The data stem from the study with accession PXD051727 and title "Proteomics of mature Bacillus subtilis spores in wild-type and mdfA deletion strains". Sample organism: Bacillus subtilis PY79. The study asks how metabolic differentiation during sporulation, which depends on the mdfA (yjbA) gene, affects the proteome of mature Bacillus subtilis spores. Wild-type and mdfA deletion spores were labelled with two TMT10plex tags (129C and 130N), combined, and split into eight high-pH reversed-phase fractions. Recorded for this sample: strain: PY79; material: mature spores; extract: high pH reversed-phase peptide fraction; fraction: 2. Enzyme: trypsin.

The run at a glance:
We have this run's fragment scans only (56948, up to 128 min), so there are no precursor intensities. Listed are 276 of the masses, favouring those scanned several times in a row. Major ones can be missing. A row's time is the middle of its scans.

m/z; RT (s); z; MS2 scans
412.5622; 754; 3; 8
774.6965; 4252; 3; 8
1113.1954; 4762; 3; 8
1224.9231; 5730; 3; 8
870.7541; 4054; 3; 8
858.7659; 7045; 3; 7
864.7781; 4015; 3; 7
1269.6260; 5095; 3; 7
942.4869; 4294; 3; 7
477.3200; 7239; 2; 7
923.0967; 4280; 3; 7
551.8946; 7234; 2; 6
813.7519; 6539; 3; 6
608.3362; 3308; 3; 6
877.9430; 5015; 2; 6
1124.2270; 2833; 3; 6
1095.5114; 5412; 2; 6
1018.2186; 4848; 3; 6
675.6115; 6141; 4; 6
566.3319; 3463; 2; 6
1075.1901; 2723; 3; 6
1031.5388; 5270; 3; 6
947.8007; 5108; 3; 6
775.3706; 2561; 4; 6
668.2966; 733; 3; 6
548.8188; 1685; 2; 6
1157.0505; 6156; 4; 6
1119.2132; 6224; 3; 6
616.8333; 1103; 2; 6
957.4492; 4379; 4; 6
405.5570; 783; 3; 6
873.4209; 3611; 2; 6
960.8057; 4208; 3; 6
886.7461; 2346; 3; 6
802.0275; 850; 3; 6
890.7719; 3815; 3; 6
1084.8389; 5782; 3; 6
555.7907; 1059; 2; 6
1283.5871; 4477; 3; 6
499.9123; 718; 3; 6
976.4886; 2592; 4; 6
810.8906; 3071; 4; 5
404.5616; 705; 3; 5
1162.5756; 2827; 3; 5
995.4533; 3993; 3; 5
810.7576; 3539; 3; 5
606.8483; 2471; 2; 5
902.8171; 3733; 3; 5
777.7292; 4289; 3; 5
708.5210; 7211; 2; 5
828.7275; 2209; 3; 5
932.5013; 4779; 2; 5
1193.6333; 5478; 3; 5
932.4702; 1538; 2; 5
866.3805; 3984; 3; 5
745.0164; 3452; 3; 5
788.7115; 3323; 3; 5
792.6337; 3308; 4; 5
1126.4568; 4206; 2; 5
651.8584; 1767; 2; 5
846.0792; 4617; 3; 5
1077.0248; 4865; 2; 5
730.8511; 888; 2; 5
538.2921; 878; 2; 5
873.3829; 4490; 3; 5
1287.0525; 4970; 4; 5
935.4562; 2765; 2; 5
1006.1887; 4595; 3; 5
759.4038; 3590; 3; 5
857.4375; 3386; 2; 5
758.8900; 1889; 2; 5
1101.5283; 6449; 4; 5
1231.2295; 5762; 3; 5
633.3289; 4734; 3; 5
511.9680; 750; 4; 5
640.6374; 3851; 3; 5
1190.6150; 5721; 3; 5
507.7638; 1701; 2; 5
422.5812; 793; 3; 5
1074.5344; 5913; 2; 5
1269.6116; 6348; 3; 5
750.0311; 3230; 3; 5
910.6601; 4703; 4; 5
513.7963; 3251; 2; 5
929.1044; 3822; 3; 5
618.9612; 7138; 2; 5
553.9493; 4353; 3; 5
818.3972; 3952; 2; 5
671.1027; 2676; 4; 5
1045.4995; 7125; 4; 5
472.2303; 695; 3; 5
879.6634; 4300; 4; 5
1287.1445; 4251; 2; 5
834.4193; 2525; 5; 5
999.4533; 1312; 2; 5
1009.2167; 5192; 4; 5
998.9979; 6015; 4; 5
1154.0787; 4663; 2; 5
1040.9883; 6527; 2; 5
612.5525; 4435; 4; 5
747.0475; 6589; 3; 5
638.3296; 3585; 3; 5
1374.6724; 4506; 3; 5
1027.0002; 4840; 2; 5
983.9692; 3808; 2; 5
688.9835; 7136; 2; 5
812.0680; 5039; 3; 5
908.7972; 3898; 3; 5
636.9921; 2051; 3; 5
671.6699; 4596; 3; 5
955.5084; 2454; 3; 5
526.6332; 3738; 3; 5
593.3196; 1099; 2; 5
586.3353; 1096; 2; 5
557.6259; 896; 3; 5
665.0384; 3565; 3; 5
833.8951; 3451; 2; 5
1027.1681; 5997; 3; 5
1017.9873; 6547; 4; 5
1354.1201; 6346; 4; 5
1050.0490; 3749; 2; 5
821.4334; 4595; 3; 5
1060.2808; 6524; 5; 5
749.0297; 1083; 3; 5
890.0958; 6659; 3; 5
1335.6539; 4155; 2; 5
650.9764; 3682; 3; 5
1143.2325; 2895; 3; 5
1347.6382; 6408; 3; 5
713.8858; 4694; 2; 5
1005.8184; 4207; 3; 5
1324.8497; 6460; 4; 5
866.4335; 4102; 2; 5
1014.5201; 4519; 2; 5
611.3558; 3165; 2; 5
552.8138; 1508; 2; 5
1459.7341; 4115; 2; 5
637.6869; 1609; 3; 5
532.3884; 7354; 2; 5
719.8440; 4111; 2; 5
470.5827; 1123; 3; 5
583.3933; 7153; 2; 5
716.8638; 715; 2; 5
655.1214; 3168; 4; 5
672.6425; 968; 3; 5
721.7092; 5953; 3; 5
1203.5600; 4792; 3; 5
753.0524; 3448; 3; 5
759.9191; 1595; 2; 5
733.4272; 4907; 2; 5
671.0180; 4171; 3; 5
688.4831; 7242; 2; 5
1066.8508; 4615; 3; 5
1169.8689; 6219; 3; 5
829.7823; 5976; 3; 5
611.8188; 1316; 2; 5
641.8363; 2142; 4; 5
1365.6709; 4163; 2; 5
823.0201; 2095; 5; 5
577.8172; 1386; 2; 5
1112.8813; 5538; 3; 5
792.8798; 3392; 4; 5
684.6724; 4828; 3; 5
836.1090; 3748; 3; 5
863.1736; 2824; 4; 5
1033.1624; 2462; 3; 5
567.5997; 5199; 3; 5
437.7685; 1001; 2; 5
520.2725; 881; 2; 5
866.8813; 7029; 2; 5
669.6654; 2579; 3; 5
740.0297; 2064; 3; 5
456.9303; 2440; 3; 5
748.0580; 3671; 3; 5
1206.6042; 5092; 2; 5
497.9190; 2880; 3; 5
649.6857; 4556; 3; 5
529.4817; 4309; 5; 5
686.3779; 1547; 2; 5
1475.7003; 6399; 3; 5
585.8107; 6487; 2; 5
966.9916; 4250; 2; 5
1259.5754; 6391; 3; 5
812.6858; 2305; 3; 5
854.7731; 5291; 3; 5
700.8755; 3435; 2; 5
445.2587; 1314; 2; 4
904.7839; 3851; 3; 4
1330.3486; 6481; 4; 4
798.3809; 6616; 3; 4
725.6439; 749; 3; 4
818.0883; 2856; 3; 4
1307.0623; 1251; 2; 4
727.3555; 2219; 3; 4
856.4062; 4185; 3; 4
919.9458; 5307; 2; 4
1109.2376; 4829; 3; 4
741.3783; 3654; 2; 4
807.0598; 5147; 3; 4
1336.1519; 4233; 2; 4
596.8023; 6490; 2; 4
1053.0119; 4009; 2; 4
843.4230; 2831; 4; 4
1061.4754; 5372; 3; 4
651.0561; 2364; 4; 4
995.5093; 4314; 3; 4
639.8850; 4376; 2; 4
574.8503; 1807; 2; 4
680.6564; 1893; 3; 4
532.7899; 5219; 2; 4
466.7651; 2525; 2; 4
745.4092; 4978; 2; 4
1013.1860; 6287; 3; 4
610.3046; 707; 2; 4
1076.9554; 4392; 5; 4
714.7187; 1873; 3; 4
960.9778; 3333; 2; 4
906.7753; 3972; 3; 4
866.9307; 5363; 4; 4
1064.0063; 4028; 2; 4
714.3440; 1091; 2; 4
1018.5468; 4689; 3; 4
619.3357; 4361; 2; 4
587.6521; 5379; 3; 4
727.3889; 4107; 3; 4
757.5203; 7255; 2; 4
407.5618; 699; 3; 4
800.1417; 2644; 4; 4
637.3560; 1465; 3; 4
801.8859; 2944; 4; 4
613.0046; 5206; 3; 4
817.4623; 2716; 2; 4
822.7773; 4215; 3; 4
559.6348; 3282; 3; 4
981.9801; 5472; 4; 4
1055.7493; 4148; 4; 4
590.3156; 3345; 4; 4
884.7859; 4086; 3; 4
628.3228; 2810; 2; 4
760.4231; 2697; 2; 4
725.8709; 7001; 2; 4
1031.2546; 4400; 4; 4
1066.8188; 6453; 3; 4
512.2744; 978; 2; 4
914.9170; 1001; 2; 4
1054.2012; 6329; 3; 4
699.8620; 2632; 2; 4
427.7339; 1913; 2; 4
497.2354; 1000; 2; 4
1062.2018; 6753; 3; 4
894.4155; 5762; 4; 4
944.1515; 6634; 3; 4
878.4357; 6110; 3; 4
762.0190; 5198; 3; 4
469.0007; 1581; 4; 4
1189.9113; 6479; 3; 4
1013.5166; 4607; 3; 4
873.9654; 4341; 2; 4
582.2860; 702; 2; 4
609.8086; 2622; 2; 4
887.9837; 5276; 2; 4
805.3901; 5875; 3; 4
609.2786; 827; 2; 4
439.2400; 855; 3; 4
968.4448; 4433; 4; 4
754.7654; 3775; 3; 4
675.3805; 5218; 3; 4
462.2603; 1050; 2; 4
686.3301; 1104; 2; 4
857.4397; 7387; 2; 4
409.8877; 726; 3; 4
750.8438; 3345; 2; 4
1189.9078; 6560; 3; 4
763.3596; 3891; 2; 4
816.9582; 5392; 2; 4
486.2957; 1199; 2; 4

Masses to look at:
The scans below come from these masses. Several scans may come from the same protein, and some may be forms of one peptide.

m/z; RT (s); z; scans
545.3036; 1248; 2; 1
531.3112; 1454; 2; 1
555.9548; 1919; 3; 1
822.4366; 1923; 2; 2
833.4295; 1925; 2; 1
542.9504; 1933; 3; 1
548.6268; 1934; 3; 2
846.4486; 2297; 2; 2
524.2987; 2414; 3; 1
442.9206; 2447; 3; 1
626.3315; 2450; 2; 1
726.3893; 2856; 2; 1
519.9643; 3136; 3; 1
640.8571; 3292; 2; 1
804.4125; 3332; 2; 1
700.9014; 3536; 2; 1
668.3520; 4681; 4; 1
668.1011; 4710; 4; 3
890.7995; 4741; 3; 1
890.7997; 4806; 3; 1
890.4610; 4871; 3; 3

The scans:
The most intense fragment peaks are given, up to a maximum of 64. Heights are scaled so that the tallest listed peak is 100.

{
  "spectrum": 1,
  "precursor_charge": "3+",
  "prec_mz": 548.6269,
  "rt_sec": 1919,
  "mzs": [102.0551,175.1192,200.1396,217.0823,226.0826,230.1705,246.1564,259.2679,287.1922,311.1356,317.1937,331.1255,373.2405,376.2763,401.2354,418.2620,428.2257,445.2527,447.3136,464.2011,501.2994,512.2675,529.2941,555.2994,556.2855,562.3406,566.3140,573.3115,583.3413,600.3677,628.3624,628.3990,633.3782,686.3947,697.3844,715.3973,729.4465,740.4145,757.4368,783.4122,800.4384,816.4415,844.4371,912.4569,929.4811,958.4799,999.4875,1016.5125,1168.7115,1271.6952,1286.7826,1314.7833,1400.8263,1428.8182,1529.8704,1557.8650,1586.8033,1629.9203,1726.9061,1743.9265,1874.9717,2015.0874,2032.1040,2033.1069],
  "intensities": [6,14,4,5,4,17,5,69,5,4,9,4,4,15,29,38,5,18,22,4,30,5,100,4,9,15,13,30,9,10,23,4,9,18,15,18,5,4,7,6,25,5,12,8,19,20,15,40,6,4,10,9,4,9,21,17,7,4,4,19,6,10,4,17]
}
Ions assigned: 102.0551 -> Imm-E, 175.1192 -> y1, 217.0823 -> int SE, 230.1705 -> cleaved tag, 246.1564 -> y2, 287.1922 -> b1, 317.1937 -> y3, 331.1255 -> int SEN, 373.2405 -> a2, 401.2354 -> b2, 428.2257 -> y4-NH3, 445.2527 -> y4, 501.2994 -> a3, 512.2675 -> b3-NH3, 529.2941 -> b3, 556.2855 -> y5-NH3, 573.3115 -> y5, 600.3677 -> a4, 628.3624 -> b4, 686.3947 -> y6, 697.3844 -> b5-H2O, 715.3973 -> b5, 783.4122 -> y7-NH3, 800.4384 -> y7, 816.4415 -> a6, 844.4371 -> b6, 912.4569 -> y8-NH3, 929.4811 -> y8, 958.4799 -> b7, 999.4875 -> y9-NH3, 1016.5125 -> y9
Assignment: (tmt)-GNQVSENLQQAAR, confident
Probably co-isolated: (tmt)-RLEEAK(tmt)ENEADAK(tmt)/4 at m/z 548.31, with 376.2763 -> y1, 447.3136 -> y2, 562.3406 -> y3, 628.3990 -> b3, 633.3782 -> y4, 757.4368 -> b4, 1314.7833 -> b7, 1428.8182 -> b8, 1557.8650 -> b9, 1743.9265 -> b11

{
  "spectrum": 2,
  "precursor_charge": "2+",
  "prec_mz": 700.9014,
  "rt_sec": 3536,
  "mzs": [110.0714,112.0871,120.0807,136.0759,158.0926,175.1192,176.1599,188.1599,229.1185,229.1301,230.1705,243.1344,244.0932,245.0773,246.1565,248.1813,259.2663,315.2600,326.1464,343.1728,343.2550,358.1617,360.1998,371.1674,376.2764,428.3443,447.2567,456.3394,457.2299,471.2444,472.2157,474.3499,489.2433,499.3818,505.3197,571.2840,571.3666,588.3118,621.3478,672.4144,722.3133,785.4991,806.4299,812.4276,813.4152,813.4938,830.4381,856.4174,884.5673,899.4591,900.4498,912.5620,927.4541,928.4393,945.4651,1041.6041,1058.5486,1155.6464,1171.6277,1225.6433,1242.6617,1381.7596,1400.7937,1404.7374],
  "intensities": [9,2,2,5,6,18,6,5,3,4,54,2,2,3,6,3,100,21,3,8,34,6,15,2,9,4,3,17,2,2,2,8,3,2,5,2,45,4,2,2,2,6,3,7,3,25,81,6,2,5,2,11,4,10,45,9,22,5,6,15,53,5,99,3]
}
Ions assigned: 112.0871 -> Imm-R-NH3, 158.0926 -> y1-NH3, 175.1192 -> y1, 229.1185 -> int LN(deam), 229.1301 -> y2-NH3, 230.1705 -> cleaved tag, 243.1344 -> int EI, 244.0932 -> int EN, 245.0773 -> int N(deam)E, 246.1565 -> y2, 315.2600 -> a1, 343.1728 -> y3-NH3, 343.2550 -> b1, 358.1617 -> int LN(deam)E, 360.1998 -> y3, 428.3443 -> a2, 456.3394 -> b2, 457.2299 -> int N(deam)EIV, 471.2444 -> int LN(deam)EI, 472.2157 -> y4-NH3, 489.2433 -> y4, 571.2840 -> y5-NH3, 571.3666 -> b3, 588.3118 -> y5, 785.4991 -> a5, 812.4276 -> y7-H2O, 813.4152 -> y7-NH3, 813.4938 -> b5, 830.4381 -> y7, 884.5673 -> a6, 912.5620 -> b6, 927.4541 -> y8-H2O, 928.4393 -> y8-NH3, 945.4651 -> y8, 1041.6041 -> b7, 1058.5486 -> y9, 1155.6464 -> b8, 1400.7937 -> prec
Assignment: (tmt)-LLN(deam)EIVENAR, confident

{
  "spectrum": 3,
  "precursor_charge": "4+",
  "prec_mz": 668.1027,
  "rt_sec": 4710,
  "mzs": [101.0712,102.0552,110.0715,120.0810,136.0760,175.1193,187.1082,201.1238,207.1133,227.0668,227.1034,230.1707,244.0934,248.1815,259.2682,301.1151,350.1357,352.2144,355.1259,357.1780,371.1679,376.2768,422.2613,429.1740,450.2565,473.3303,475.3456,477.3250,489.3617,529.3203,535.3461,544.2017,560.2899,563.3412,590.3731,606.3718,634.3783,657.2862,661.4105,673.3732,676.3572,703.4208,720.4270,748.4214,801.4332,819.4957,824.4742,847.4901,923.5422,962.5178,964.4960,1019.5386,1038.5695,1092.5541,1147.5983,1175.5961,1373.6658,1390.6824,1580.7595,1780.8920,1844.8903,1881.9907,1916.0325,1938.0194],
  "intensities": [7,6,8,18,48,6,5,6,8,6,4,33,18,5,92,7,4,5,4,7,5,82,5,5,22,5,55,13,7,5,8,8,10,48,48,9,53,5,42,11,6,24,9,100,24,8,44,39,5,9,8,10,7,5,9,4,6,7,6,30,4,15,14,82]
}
Ions assigned: 101.0712 -> Imm-Q, 136.0760 -> Imm-Y, 230.1707 -> cleaved tag, 244.0934 -> int QD, 301.1151 -> int N(deam)GQ, 350.1357 -> int YAD, 357.1780 -> int QDI, 376.2768 -> y1, 422.2613 -> a2, 429.1740 -> int N(deam)GQQ, 450.2565 -> b2, 475.3456 -> y2, 535.3461 -> a3, 563.3412 -> b3, 590.3731 -> y3, 634.3783 -> b4, 661.4105 -> y4, 720.4270 -> a5, 748.4214 -> b5, 819.4957 -> a6, 824.4742 -> y5, 847.4901 -> b6, 923.5422 -> y6, 962.5178 -> b7, 1019.5386 -> b8, 1038.5695 -> y7, 1147.5983 -> b9, 1373.6658 -> b11-NH3, 1390.6824 -> b11
Assignment: (tmt)-GYLANVN(deam)GQQDIQDVYADVK(tmt), confident

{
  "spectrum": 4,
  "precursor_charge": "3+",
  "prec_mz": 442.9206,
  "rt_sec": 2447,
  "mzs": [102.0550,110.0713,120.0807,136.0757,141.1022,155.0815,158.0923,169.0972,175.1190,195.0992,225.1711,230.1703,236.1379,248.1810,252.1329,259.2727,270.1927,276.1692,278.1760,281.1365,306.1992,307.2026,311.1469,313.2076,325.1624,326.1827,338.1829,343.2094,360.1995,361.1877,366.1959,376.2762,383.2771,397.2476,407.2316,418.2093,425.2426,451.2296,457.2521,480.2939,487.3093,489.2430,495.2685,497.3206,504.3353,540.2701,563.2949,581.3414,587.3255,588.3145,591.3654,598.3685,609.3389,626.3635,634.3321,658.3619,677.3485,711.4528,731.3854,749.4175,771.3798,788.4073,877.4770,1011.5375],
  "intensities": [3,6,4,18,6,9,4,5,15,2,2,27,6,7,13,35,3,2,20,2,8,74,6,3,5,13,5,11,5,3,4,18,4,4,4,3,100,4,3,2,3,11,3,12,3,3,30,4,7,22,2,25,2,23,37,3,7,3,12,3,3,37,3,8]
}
Relative to scan 2, the neutral mass is about 74.05 Da lighter. Shared peaks include scan 2's y1, y3, y4 and y5. Shifted by that mass: scan 2's b3 to 497.3206 (b4 here).
Ions assigned: 102.0550 -> Imm-E, 158.0923 -> y1-NH3, 175.1190 -> y1, 270.1927 -> b2, 360.1995 -> y3, 383.2771 -> b3, 480.2939 -> b4-NH3, 489.2430 -> y4, 497.3206 -> b4, 588.3145 -> y5, 598.3685 -> a5, 609.3389 -> b5-NH3, 626.3635 -> b5
Assignment: RLLNEIVENAR, fairly confident

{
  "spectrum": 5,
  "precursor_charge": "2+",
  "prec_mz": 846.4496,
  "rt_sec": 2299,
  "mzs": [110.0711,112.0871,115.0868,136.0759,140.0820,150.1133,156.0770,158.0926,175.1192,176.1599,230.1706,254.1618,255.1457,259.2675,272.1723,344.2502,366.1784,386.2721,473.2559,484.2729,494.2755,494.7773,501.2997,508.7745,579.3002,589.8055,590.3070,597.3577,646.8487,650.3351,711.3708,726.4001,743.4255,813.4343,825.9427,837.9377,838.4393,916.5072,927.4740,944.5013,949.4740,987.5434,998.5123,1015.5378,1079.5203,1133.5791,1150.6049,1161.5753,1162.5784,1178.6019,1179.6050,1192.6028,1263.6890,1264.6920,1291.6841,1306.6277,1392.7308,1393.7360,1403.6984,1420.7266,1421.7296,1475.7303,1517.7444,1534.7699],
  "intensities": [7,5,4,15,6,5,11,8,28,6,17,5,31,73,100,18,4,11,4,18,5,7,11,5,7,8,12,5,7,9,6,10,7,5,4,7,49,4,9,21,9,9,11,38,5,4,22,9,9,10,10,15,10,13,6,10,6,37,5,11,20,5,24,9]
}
Ions assigned: 112.0871 -> Imm-R-NH3, 136.0759 -> Imm-Y, 158.0926 -> y1-NH3, 175.1192 -> y1, 230.1706 -> cleaved tag, 254.1618 -> y2-H2O, 255.1457 -> y2-NH3, 272.1723 -> y2, 386.2721 -> b1, 484.2729 -> b2-NH3, 501.2997 -> b2, 589.8055 -> b8^2, 597.3577 -> b3-NH3, 726.4001 -> b4-NH3, 743.4255 -> b4, 813.4343 -> b5-NH3, 837.9377 -> prec-NH3^2, 916.5072 -> a6, 927.4740 -> b6-NH3, 944.5013 -> b6, 949.4740 -> y8, 987.5434 -> a7, 998.5123 -> b7-NH3, 1015.5378 -> b7, 1150.6049 -> a8, 1161.5753 -> b8-NH3, 1162.5784 -> b8-NH3 iso1, 1178.6019 -> b8, 1179.6050 -> b8 iso1, 1263.6890 -> a9, 1264.6920 -> a9 iso1, 1291.6841 -> b9, 1306.6277 -> y11, 1392.7308 -> a10, 1403.6984 -> b10-NH3, 1420.7266 -> b10
Assignment: (tmt)-RDIESNAYLEPR, confident

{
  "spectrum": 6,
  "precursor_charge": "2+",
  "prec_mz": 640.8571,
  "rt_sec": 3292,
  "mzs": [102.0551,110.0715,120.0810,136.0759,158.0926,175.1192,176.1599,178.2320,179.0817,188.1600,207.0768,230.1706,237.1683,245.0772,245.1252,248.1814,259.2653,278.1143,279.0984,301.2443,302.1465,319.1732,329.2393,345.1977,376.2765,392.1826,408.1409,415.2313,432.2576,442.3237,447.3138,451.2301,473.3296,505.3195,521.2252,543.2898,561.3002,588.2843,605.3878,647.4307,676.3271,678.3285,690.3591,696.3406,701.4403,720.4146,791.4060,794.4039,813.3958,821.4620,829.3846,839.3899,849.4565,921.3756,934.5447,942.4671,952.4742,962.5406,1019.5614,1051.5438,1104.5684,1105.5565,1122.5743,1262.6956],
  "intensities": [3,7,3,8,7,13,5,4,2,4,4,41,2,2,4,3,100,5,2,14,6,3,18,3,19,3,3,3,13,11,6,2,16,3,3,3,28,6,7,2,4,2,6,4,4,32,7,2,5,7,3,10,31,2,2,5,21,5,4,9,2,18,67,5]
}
Ions assigned: 102.0551 -> Imm-E, 136.0759 -> Imm-Y, 158.0926 -> y1-NH3, 175.1192 -> y1, 230.1706 -> cleaved tag, 245.1252 -> y2-NH3, 301.2443 -> a1, 302.1465 -> y3-NH3, 319.1732 -> y3, 329.2393 -> b1, 392.1826 -> int LYD, 408.1409 -> int YDE, 415.2313 -> y4-NH3, 432.2576 -> y4, 442.3237 -> b2, 521.2252 -> int LYDE, 543.2898 -> y5-H2O, 561.3002 -> y5, 605.3878 -> b3, 676.3271 -> y6, 720.4146 -> b4, 821.4620 -> a5, 839.3899 -> y7, 849.4565 -> b5, 934.5447 -> a6, 952.4742 -> y8, 962.5406 -> b6, 1019.5614 -> b7
Assignment: (tmt)-VLYDELGSR, confident

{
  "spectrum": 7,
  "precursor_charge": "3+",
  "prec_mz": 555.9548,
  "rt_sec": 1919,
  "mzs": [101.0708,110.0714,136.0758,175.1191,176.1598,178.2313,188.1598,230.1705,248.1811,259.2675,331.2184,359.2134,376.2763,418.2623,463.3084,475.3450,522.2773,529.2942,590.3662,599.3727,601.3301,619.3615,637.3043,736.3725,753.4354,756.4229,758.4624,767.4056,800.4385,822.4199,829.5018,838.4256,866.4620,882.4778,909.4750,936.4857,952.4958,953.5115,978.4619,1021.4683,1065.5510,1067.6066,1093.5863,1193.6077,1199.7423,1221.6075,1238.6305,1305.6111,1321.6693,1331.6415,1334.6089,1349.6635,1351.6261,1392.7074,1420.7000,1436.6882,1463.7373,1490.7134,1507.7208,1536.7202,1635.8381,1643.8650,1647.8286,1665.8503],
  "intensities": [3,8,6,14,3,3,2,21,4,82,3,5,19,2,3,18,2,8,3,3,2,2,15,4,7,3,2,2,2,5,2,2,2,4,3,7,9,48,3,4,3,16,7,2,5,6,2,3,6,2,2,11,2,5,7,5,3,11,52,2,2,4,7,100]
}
Ions assigned: none made
Assignment: not identified

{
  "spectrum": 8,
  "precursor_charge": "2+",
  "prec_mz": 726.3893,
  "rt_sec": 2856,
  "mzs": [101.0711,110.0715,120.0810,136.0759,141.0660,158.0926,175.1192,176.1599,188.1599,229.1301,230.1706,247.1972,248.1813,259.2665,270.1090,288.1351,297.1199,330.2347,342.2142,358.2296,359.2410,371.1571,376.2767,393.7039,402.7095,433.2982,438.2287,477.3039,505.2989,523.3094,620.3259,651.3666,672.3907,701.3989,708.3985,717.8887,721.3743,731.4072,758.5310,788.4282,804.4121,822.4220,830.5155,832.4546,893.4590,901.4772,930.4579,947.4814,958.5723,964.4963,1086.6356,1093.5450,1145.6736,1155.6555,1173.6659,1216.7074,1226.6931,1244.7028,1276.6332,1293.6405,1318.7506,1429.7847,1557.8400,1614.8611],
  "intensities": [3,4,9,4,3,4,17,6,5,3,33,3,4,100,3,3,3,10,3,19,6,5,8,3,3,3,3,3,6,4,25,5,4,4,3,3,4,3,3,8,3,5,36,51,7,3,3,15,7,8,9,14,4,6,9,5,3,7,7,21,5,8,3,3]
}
Ions assigned: 101.0711 -> Imm-Q, 120.0810 -> Imm-F, 158.0926 -> y1-NH3, 175.1192 -> y1, 229.1301 -> y2-NH3, 230.1706 -> cleaved tag, 330.2347 -> a1, 342.2142 -> y3-NH3, 358.2296 -> b1, 359.2410 -> y3, 477.3039 -> a2, 505.2989 -> b2, 620.3259 -> b3, 721.3743 -> b4, 731.4072 -> y7, 804.4121 -> b5-H2O, 822.4220 -> b5, 832.4546 -> y8, 893.4590 -> b6, 930.4579 -> y9-NH3, 947.4814 -> y9, 964.4963 -> b7, 1093.5450 -> b8
Assignment: (tmt)-QFN(deam)TTAAELAR, confident

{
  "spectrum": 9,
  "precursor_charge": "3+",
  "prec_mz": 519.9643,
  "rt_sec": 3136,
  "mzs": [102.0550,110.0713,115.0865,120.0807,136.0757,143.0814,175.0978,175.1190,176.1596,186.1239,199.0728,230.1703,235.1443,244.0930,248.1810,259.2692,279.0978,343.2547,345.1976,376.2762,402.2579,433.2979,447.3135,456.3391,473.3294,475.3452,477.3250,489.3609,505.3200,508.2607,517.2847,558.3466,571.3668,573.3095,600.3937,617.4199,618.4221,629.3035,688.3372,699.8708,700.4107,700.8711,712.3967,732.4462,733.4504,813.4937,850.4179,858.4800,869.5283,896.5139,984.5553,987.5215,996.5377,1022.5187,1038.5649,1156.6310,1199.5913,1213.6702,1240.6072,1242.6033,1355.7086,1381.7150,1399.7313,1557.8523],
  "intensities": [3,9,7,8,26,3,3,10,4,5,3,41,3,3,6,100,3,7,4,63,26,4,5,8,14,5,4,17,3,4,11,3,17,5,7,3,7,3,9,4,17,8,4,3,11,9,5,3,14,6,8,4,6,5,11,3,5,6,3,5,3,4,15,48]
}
Relative to scan 2, the neutral mass is about 157.08 Da heavier. The peaks in common include that scan's b1, b2, b3, b5 and y1. Shifted by that mass: scan 2's y3 to 517.2847 (y4 here), y7 to 987.5215 (y8 here).
Ions assigned: 102.0550 -> Imm-E, 175.1190 -> y1, 230.1703 -> cleaved tag, 343.2547 -> b1, 402.2579 -> y3, 456.3391 -> b2, 517.2847 -> y4, 571.3668 -> b3, 629.3035 -> y5-NH3, 700.4107 -> b4, 813.4937 -> b5, 858.4800 -> y7, 987.5215 -> y8, 1156.6310 -> b8
Assignment: (tmt)-LLN(deam)EIVEN(deam)ARR, confident

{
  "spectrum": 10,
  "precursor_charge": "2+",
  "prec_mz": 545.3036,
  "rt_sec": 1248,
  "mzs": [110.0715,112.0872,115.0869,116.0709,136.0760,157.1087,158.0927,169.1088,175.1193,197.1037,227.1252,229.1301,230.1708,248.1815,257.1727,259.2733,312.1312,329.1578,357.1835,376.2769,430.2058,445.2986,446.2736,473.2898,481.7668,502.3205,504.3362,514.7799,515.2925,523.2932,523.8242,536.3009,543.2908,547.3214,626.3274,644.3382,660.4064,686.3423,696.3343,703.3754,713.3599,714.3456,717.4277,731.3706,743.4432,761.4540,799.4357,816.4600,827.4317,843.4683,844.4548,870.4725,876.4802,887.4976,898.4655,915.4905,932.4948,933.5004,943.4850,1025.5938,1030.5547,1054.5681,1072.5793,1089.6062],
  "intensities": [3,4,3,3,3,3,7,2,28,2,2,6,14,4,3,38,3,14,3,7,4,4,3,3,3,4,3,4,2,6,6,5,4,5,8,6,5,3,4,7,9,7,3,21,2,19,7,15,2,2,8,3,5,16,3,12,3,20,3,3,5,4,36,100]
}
Ions assigned: 112.0872 -> Imm-R-NH3, 157.1087 -> y1-H2O, 158.0927 -> y1-NH3, 175.1193 -> y1, 197.1037 -> b2-NH3, 229.1301 -> y2-NH3, 312.1312 -> b3-NH3, 329.1578 -> b3, 357.1835 -> b7-H2O^2, 430.2058 -> b4, 446.2736 -> y4, 515.2925 -> a5, 536.3009 -> prec-H2O^2, 543.2908 -> b5, 547.3214 -> y5, 626.3274 -> b6-H2O, 644.3382 -> b6, 660.4064 -> y6, 703.3754 -> a7, 713.3599 -> b7-H2O, 714.3456 -> b7-NH3, 731.3706 -> b7, 743.4432 -> y7-H2O, 761.4540 -> y7, 816.4600 -> a8, 827.4317 -> b8-NH3, 844.4548 -> b8, 876.4802 -> y8, 887.4976 -> a9, 898.4655 -> b9-NH3, 915.4905 -> b9, 933.5004 -> y9, 1089.6062 -> prec
Assignment: RGDTLTSIAR, confident

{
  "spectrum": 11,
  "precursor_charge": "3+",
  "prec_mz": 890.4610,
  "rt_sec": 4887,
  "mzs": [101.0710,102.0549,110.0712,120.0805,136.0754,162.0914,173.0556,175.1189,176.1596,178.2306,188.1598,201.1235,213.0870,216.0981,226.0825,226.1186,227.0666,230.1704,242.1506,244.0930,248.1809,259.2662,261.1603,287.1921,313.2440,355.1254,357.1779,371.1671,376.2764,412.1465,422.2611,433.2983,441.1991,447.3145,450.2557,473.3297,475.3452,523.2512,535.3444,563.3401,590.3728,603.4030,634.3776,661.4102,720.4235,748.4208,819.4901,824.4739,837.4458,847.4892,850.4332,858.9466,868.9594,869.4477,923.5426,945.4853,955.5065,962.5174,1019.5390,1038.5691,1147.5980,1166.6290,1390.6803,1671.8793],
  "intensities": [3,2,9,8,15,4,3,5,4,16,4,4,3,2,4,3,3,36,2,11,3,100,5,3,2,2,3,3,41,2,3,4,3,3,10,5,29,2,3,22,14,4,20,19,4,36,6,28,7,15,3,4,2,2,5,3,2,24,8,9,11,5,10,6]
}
The same neutral mass as scan 3, at another charge, but 3 min later. Recurring here: scan 3's b11, y1, y2, y3, y4, y5, y6 and y7.
Ions assigned: 101.0710 -> Imm-Q, 136.0754 -> Imm-Y, 173.0556 -> int N(deam)G, 216.0981 -> int QD-CO, 230.1704 -> cleaved tag, 242.1506 -> int IQ, 244.0930 -> int QD, 287.1921 -> b1, 357.1779 -> int QDI, 376.2764 -> y1, 422.2611 -> a2, 450.2557 -> b2, 475.3452 -> y2, 535.3444 -> a3, 563.3401 -> b3, 590.3728 -> y3, 634.3776 -> b4, 661.4102 -> y4, 720.4235 -> a5, 748.4208 -> b5, 819.4901 -> a6, 824.4739 -> y5, 847.4892 -> b6, 923.5426 -> y6, 945.4853 -> b7-NH3, 962.5174 -> b7, 1019.5390 -> b8, 1038.5691 -> y7, 1147.5980 -> b9, 1166.6290 -> y8, 1390.6803 -> b11
Assignment: (tmt)-GYLANVN(deam)GQQDIQDVYADVK(tmt), confident

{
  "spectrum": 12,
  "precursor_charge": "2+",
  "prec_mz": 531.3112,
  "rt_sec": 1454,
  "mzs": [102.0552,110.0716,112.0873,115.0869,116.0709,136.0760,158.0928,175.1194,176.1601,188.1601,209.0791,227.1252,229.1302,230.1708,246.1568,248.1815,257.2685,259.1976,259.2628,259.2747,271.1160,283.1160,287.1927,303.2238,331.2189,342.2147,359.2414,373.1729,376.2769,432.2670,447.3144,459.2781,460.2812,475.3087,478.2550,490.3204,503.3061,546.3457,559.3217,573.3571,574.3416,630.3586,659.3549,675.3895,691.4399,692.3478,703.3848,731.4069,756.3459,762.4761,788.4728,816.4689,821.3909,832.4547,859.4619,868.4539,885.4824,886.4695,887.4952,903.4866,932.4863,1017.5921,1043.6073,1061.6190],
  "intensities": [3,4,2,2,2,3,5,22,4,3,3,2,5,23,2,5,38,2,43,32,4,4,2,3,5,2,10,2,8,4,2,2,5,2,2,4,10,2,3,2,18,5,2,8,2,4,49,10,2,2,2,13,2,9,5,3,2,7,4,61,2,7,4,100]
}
Against scan 8, this peptide measures about 390.16 Da lighter. The peaks in common include scan 8's y1, y3 and y7. Moved by the same mass: that scan's b4 to 331.2189 (b1 here), b5 to 432.2670 (b2 here), b6 to 503.3061 (b3 here), b7 to 574.3416 (b4 here), b8 to 703.3848 (b5 here).
Ions assigned: 102.0552 -> Imm-E, 112.0873 -> Imm-R-NH3, 158.0928 -> y1-NH3, 175.1194 -> y1, 229.1302 -> y2-NH3, 230.1708 -> cleaved tag, 246.1568 -> y2, 303.2238 -> a1, 331.2189 -> b1, 342.2147 -> y3-NH3, 359.2414 -> y3, 373.1729 -> int TAAE, 432.2670 -> b2, 475.3087 -> a3, 503.3061 -> b3, 546.3457 -> a4, 559.3217 -> y5, 574.3416 -> b4, 630.3586 -> y6, 675.3895 -> a5, 703.3848 -> b5, 731.4069 -> y7, 788.4728 -> a6, 816.4689 -> b6, 1061.6190 -> prec
Assignment: (tmt)-TTAAELAR, confident

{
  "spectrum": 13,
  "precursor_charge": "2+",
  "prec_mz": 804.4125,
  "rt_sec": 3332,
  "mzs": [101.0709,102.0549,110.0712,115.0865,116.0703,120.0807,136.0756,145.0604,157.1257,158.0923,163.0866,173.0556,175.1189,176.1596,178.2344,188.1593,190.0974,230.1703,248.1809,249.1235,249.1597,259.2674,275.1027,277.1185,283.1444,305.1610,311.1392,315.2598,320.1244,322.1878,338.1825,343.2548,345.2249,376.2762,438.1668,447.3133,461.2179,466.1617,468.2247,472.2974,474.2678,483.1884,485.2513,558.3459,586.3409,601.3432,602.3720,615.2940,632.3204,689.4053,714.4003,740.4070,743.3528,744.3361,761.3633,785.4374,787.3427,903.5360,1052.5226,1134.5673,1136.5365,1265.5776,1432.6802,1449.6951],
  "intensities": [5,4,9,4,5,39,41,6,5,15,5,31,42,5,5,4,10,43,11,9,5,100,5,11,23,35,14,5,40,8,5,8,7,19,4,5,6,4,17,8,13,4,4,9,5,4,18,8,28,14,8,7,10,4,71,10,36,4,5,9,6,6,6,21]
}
Ions assigned: 101.0709 -> Imm-Q, 102.0549 -> Imm-E, 120.0807 -> Imm-F, 158.0923 -> y1-NH3, 175.1189 -> y1, 230.1703 -> cleaved tag, 315.2598 -> a1, 343.2548 -> b1, 345.2249 -> y3, 461.2179 -> int NQAF, 472.2974 -> b2, 474.2678 -> y4, 558.3459 -> a3, 586.3409 -> b3, 714.4003 -> b4, 785.4374 -> b5, 1134.5673 -> b8, 1136.5365 -> y10, 1265.5776 -> y11
Assignment: (tmt)-LENQAFSDELGR, confident

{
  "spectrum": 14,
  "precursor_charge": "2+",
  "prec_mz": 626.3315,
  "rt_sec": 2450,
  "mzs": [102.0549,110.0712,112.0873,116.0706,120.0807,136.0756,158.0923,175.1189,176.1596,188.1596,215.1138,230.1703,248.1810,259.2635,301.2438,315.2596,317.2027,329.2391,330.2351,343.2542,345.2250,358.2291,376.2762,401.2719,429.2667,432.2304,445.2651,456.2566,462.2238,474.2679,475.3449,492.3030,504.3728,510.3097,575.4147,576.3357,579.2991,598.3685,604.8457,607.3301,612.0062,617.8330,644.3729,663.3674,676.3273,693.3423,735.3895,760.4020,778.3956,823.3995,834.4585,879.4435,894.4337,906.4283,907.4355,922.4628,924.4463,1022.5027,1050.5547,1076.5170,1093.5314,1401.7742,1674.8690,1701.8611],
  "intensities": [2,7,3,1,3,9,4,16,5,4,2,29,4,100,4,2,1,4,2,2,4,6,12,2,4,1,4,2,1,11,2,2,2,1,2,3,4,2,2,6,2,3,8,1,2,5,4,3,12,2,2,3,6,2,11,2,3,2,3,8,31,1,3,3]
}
Relative to scan 13, the neutral mass is about 356.16 Da lighter. Shared peaks include scan 13's y1, y3 and y4. Shifted by that mass: that scan's b4 to 358.2291 (b1 here), b5 to 429.2667 (b2 here), b8 to 778.3956 (b5 here).
Ions assigned: 102.0549 -> Imm-E, 112.0873 -> Imm-R-NH3, 120.0807 -> Imm-F, 158.0923 -> y1-NH3, 175.1189 -> y1, 215.1138 -> y2-NH3, 230.1703 -> cleaved tag, 330.2351 -> a1, 345.2250 -> y3, 358.2291 -> b1, 401.2719 -> a2, 429.2667 -> b2, 456.2566 -> y4-H2O, 474.2679 -> y4, 576.3357 -> b3, 663.3674 -> b4, 676.3273 -> y6, 778.3956 -> b5, 823.3995 -> y7, 879.4435 -> a6, 894.4337 -> y8, 907.4355 -> b6
Assignment: (tmt)-QAFSDELGR, confident

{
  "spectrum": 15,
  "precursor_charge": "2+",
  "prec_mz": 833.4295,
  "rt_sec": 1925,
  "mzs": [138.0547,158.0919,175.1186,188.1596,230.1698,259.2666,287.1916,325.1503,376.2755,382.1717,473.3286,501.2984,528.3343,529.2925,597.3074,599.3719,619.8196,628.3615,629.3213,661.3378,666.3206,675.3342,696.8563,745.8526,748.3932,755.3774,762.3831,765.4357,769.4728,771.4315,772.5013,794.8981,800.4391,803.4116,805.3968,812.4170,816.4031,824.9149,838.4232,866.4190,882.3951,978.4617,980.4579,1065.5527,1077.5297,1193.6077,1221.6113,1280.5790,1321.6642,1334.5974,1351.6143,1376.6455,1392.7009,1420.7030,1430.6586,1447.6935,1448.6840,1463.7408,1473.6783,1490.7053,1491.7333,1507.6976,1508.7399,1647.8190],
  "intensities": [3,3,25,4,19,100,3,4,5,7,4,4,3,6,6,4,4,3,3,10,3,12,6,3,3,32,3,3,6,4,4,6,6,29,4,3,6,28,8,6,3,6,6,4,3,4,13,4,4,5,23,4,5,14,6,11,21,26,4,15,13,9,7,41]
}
Compared with scan 1, this peptide measures about 21.99 Da heavier. Recurring here: scan 1's b1, b3, b4, y1 and y7. Shifted by that mass: scan 1's b6 to 866.4190, b7 to 980.4579.
Ions assigned: 158.0919 -> y1-NH3, 175.1186 -> y1, 230.1698 -> cleaved tag, 287.1916 -> b1, 501.2984 -> a3, 529.2925 -> b3, 628.3615 -> b4, 800.4391 -> y7, 824.9149 -> prec-NH3^2, 838.4232 -> a6, 866.4190 -> b6, 980.4579 -> b7, 1193.6077 -> a9, 1221.6113 -> b9, 1392.7009 -> a11, 1420.7030 -> b11, 1463.7408 -> a12, 1491.7333 -> b12
Assignment: (tmt)-GNQVSENLQQAAR, carrying a sodium ion in place of a proton (+21.982 Da) at an undetermined site, fairly confident

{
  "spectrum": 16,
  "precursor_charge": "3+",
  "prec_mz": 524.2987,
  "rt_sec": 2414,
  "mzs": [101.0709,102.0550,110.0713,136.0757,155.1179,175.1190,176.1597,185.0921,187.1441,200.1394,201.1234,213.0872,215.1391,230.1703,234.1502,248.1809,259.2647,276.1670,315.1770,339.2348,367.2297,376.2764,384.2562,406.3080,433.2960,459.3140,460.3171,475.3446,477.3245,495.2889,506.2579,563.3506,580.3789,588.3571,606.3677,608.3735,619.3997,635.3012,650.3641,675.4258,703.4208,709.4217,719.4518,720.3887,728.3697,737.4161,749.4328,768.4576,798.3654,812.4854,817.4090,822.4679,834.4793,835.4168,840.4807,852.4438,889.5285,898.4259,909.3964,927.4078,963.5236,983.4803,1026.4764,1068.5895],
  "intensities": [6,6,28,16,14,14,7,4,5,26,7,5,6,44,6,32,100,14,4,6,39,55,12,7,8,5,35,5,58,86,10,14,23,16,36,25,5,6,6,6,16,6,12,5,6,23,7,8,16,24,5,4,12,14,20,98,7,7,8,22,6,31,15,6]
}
Ions assigned: 101.0709 -> Imm-Q, 102.0550 -> Imm-E, 110.0713 -> Imm-H, 230.1703 -> cleaved tag, 339.2348 -> a1, 367.2297 -> b1, 376.2764 -> y1, 459.3140 -> y2-H2O, 477.3245 -> y2, 495.2889 -> b2, 580.3789 -> a3, 588.3571 -> y3-H2O, 606.3677 -> y3, 608.3735 -> b3, 709.4217 -> a4, 719.4518 -> y4, 720.3887 -> b4-NH3, 737.4161 -> b4, 834.4793 -> y5, 835.4168 -> b5-NH3, 852.4438 -> b5, 963.5236 -> y6
Assignment: (tmt)-HQLEDLETK(tmt), confident

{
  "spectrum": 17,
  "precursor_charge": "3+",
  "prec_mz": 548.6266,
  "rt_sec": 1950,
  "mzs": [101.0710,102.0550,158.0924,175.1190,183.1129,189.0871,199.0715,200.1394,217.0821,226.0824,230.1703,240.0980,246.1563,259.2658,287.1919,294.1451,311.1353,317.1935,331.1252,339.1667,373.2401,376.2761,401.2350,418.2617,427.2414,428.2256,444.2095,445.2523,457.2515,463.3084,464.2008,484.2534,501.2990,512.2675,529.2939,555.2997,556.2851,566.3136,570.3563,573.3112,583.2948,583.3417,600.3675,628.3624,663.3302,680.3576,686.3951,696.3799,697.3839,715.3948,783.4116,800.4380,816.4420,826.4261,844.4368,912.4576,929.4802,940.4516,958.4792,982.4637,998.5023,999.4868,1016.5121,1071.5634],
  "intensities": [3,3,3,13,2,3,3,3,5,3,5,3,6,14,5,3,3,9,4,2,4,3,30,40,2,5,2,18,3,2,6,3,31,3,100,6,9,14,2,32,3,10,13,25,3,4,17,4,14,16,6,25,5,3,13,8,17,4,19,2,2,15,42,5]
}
Same precursor as scan 1. The peaks in common include that scan's y2, y3, y4, y5, y6, y7, y8 and y9.
Ions assigned: 101.0710 -> Imm-Q, 102.0550 -> Imm-E, 158.0924 -> y1-NH3, 175.1190 -> y1, 189.0871 -> int SE-CO, 199.0715 -> int SE-H2O, 217.0821 -> int SE, 230.1703 -> cleaved tag, 246.1563 -> y2, 287.1919 -> b1, 317.1935 -> y3, 331.1252 -> int SEN, 373.2401 -> a2, 401.2350 -> b2, 427.2414 -> y4-H2O, 428.2256 -> y4-NH3, 444.2095 -> int QVSE, 445.2523 -> y4, 484.2534 -> int NLQQ, 501.2990 -> a3, 512.2675 -> b3-NH3, 529.2939 -> b3, 556.2851 -> y5-NH3, 573.3112 -> y5, 600.3675 -> a4, 628.3624 -> b4, 686.3951 -> y6, 697.3839 -> b5-H2O, 715.3948 -> b5, 783.4116 -> y7-NH3, 800.4380 -> y7, 816.4420 -> a6, 826.4261 -> b6-H2O, 844.4368 -> b6, 912.4576 -> y8-NH3, 929.4802 -> y8, 958.4792 -> b7, 998.5023 -> y9-H2O, 999.4868 -> y9-NH3, 1016.5121 -> y9, 1071.5634 -> b8
Assignment: (tmt)-GNQVSENLQQAAR, confident

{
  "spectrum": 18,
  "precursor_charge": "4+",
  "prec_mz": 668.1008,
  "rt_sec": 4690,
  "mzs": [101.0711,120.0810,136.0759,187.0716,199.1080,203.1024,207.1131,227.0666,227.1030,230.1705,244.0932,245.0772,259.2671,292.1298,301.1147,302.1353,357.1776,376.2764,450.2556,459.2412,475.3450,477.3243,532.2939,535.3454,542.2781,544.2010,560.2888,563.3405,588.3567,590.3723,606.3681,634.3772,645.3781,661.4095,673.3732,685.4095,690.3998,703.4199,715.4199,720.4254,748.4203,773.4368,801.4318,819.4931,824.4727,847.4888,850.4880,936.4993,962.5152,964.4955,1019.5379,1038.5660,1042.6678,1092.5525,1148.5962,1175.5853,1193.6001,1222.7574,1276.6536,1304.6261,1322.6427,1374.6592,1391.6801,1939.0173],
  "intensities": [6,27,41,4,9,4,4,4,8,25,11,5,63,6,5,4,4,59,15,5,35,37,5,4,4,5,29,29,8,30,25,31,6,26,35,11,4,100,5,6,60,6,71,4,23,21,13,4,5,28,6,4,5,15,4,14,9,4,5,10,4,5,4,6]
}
Same precursor as scan 3 and at about the same time. Shared peaks include scan 3's b7, b8, y1, y2, y3, y4, y5 and y7.
Ions assigned: 101.0711 -> Imm-Q, 136.0759 -> Imm-Y, 230.1705 -> cleaved tag, 301.1147 -> int N(deam)GQ, 357.1776 -> int QDI, 376.2764 -> y1, 450.2556 -> b2, 475.3450 -> y2, 535.3454 -> a3, 563.3405 -> b3, 590.3723 -> y3, 634.3772 -> b4, 661.4095 -> y4, 720.4254 -> a5, 748.4203 -> b5, 819.4931 -> a6, 824.4727 -> y5, 847.4888 -> b6, 962.5152 -> b7, 1019.5379 -> b8, 1038.5660 -> y7
Assignment: (tmt)-GYLANVN(deam)GQQDIQDVYADVK(tmt), confident

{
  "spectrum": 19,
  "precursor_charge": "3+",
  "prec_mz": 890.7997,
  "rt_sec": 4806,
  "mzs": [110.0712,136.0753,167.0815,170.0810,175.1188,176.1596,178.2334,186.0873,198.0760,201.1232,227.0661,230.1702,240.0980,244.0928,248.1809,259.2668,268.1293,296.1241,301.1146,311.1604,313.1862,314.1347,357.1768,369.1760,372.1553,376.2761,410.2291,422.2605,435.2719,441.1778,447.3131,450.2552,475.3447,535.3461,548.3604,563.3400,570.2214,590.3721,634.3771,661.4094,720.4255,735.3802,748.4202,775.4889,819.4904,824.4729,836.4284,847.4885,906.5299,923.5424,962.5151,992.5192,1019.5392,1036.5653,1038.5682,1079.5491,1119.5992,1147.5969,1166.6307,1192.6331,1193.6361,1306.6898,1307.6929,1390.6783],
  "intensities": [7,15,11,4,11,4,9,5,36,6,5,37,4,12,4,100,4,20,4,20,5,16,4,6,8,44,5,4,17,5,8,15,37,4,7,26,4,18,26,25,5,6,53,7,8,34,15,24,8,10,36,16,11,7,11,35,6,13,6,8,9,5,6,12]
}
Ions assigned: 136.0753 -> Imm-Y, 186.0873 -> int AN, 230.1702 -> cleaved tag, 244.0928 -> int QD, 301.1146 -> int N(deam)GQ, 357.1768 -> int QDI, 376.2761 -> y1, 422.2605 -> a2, 450.2552 -> b2, 475.3447 -> y2, 535.3461 -> a3, 563.3400 -> b3, 590.3721 -> y3, 634.3771 -> b4, 661.4094 -> y4, 720.4255 -> a5, 748.4202 -> b5, 819.4904 -> a6, 824.4729 -> y5, 847.4885 -> b6, 923.5424 -> y6, 962.5151 -> b7, 1019.5392 -> b8, 1038.5682 -> y7, 1119.5992 -> a9, 1147.5969 -> b9, 1166.6307 -> y8, 1390.6783 -> b11
Assignment: (tmt)-GYLANVN(deam)GQQDIQDVYADVK(tmt) at M+1, fairly confident

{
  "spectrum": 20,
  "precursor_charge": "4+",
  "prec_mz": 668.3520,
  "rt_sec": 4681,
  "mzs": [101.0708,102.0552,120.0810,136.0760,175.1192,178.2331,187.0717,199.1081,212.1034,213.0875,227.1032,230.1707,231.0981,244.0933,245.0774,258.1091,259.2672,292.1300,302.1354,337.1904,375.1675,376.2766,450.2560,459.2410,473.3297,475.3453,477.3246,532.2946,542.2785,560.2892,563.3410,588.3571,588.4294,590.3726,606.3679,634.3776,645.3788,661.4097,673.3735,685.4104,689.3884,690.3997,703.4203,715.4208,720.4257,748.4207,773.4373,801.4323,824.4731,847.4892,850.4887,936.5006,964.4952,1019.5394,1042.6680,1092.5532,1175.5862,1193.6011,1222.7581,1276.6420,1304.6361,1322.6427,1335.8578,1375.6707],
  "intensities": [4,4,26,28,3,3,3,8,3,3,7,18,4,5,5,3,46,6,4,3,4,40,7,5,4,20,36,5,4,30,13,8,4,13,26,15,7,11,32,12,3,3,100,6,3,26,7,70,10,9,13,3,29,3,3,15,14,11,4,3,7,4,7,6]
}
Ions assigned: 101.0708 -> Imm-Q, 136.0760 -> Imm-Y, 230.1707 -> cleaved tag, 376.2766 -> y1, 450.2560 -> b2, 475.3453 -> y2, 563.3410 -> b3, 590.3726 -> y3, 634.3776 -> b4, 661.4097 -> y4, 720.4257 -> a5, 748.4207 -> b5, 824.4731 -> y5, 847.4892 -> b6, 1019.5394 -> b8
Assignment: (tmt)-GYLANVN(deam)GQQDIQDVYADVK(tmt) at M+1, fairly confident

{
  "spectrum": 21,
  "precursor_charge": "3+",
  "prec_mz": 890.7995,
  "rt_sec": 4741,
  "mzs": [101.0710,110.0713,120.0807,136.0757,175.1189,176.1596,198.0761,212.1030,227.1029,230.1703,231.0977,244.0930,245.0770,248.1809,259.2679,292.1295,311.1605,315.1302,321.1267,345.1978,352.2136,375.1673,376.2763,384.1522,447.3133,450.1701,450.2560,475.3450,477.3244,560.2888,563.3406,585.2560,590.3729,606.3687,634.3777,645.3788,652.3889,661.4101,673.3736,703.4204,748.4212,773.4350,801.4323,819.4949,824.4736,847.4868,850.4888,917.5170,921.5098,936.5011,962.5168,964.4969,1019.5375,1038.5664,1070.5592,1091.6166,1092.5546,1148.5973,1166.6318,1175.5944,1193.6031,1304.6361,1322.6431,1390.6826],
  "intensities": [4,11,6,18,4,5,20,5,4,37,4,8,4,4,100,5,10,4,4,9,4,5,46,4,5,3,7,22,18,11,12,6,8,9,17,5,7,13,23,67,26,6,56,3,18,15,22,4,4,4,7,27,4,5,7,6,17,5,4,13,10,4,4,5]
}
Ions assigned: 101.0710 -> Imm-Q, 136.0757 -> Imm-Y, 230.1703 -> cleaved tag, 376.2763 -> y1, 450.2560 -> b2, 475.3450 -> y2, 563.3406 -> b3, 590.3729 -> y3, 634.3777 -> b4, 661.4101 -> y4, 748.4212 -> b5, 819.4949 -> a6, 824.4736 -> y5, 847.4868 -> b6, 962.5168 -> b7, 1019.5375 -> b8, 1038.5664 -> y7, 1166.6318 -> y8, 1390.6826 -> b11
Assignment: (tmt)-GYLANVN(deam)GQQDIQDVYADVK(tmt) at M+1, fairly confident

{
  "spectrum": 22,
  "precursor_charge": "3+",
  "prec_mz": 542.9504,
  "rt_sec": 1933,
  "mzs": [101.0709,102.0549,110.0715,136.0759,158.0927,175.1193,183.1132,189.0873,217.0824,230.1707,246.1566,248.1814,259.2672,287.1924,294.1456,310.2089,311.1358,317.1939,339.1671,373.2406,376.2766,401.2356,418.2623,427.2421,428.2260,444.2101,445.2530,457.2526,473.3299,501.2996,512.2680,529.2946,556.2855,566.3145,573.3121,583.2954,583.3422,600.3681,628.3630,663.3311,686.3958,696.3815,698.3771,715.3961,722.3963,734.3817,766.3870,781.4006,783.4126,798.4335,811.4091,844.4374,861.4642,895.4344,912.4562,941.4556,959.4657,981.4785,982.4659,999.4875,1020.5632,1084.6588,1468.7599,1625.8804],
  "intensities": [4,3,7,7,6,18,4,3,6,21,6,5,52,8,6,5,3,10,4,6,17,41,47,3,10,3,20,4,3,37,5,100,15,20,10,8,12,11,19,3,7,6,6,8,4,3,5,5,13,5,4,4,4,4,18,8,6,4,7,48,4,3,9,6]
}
Relative to scan 17, this peptide measures about 17.03 Da lighter. Shared peaks include that scan's b5, b6, y1, y2, y3, y4, y5 and y6. Shifted by that mass: that scan's b7 to 941.4556, y7 to 783.4126, y8 to 912.4562, y9 to 999.4875.
Ions assigned: 101.0709 -> Imm-Q, 102.0549 -> Imm-E, 158.0927 -> y1-NH3, 175.1193 -> y1, 189.0873 -> int SE-CO, 217.0824 -> int SE, 230.1707 -> cleaved tag, 246.1566 -> y2, 287.1924 -> b1, 317.1939 -> y3, 339.1671 -> int N(-nh3)LQ, 373.2406 -> a2, 401.2356 -> b2, 427.2421 -> y4-H2O, 428.2260 -> y4-NH3, 444.2101 -> int QVSE, 445.2530 -> y4, 501.2996 -> a3, 512.2680 -> b3-NH3, 529.2946 -> b3, 556.2855 -> y5-NH3, 573.3121 -> y5, 600.3681 -> a4, 628.3630 -> b4, 686.3958 -> y6, 715.3961 -> b5, 766.3870 -> y7-NH3, 783.4126 -> y7, 844.4374 -> b6, 895.4344 -> y8-NH3, 912.4562 -> y8, 941.4556 -> b7, 981.4785 -> y9-H2O, 982.4659 -> y9-NH3, 999.4875 -> y9
Assignment: (tmt)-GNQVSEN(-nh3)LQQAAR, leaning

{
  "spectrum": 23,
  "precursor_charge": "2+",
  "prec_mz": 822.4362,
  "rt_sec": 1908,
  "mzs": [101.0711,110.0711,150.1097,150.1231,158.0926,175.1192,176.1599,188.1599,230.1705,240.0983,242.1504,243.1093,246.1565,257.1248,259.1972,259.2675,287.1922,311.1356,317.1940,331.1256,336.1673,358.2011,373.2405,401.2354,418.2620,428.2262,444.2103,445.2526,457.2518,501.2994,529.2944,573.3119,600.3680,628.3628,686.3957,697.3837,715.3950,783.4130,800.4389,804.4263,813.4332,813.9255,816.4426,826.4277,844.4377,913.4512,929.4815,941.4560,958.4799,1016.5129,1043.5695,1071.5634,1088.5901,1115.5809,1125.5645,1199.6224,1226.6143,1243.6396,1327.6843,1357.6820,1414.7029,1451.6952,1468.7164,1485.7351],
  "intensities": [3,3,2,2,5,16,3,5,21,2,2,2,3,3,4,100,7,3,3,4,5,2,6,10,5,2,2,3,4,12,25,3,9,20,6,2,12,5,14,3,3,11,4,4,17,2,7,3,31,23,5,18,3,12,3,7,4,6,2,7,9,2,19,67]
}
Same neutral mass as scan 17, at another charge. Recurring here: scan 17's y2, y3, y4, y5, y6, y7, y8 and y9.
Ions assigned: 101.0711 -> Imm-Q, 158.0926 -> y1-NH3, 175.1192 -> y1, 230.1705 -> cleaved tag, 242.1504 -> int LQ, 243.1093 -> int NQ, 246.1565 -> y2, 257.1248 -> int QQ, 259.1972 -> a1, 287.1922 -> b1, 317.1940 -> y3, 331.1256 -> int SEN, 373.2405 -> a2, 401.2354 -> b2, 428.2262 -> y4-NH3, 444.2103 -> int QVSE, 445.2526 -> y4, 501.2994 -> a3, 529.2944 -> b3, 573.3119 -> y5, 600.3680 -> a4, 628.3628 -> b4, 686.3957 -> y6, 697.3837 -> b5-H2O, 715.3950 -> b5, 783.4130 -> y7-NH3, 800.4389 -> y7, 813.4332 -> prec-H2O^2, 813.9255 -> prec-NH3^2, 816.4426 -> a6, 826.4277 -> b6-H2O, 844.4377 -> b6, 929.4815 -> y8, 941.4560 -> b7-NH3, 958.4799 -> b7, 1016.5129 -> y9, 1043.5695 -> a8, 1071.5634 -> b8, 1115.5809 -> y10, 1199.6224 -> b9, 1226.6143 -> y11-NH3, 1243.6396 -> y11, 1327.6843 -> b10, 1357.6820 -> y12
Assignment: (tmt)-GNQVSENLQQAAR, confident

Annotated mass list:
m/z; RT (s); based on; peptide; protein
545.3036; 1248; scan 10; RGDTLTSIAR; sleL
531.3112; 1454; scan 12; (tmt)-TTAAELAR; sleL
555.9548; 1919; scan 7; unassigned; -
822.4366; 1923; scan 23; (tmt)-GNQVSENLQQAAR; sleL
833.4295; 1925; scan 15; (tmt)-GNQVSENLQQAAR, carrying a sodium ion in place of a proton (+21.982 Da) at an undetermined site; sleL
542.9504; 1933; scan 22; (tmt)-GNQVSEN(-nh3)LQQAAR (uncertain); sleL, if the peptide is right
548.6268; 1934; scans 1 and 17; (tmt)-GNQVSENLQQAAR; sleL
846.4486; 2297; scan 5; (tmt)-RDIESNAYLEPR; sleL
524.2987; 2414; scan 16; (tmt)-HQLEDLETK(tmt); clsA
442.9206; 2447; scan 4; RLLNEIVENAR; sleL
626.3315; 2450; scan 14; (tmt)-QAFSDELGR; sleL
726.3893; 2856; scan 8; (tmt)-QFN(deam)TTAAELAR; sleL
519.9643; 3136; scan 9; (tmt)-LLN(deam)EIVEN(deam)ARR; sleL
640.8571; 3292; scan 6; (tmt)-VLYDELGSR; clsA
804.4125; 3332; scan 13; (tmt)-LENQAFSDELGR; sleL
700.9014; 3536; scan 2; (tmt)-LLN(deam)EIVENAR; sleL
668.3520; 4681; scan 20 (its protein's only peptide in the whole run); (tmt)-GYLANVN(deam)GQQDIQDVYADVK(tmt) at M+1; adk (rests on one peptide)
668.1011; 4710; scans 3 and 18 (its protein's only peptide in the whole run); (tmt)-GYLANVN(deam)GQQDIQDVYADVK(tmt); adk (rests on one peptide)
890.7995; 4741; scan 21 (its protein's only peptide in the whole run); (tmt)-GYLANVN(deam)GQQDIQDVYADVK(tmt) at M+1; adk (rests on one peptide)
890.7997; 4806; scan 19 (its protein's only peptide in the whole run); (tmt)-GYLANVN(deam)GQQDIQDVYADVK(tmt) at M+1; adk (rests on one peptide)
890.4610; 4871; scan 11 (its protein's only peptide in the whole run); (tmt)-GYLANVN(deam)GQQDIQDVYADVK(tmt); adk (rests on one peptide)

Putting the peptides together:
- Scans 1, 2, 4, 5, 8, 9, 10, 12, 13, 14, 15, 17 and 23: 10 peptides of Cortical fragment-lytic enzyme (sleL, P37531). These scans cover residues 57-77, 101-125, 173-184 and 195-206 of its 431 residues. Scan 22 may belong here too.
- Scans 6 and 16: 2 peptides of Major cardiolipin synthase ClsA (clsA, P71040). These scans cover residues 80-88 and 177-185 of its 482 residues.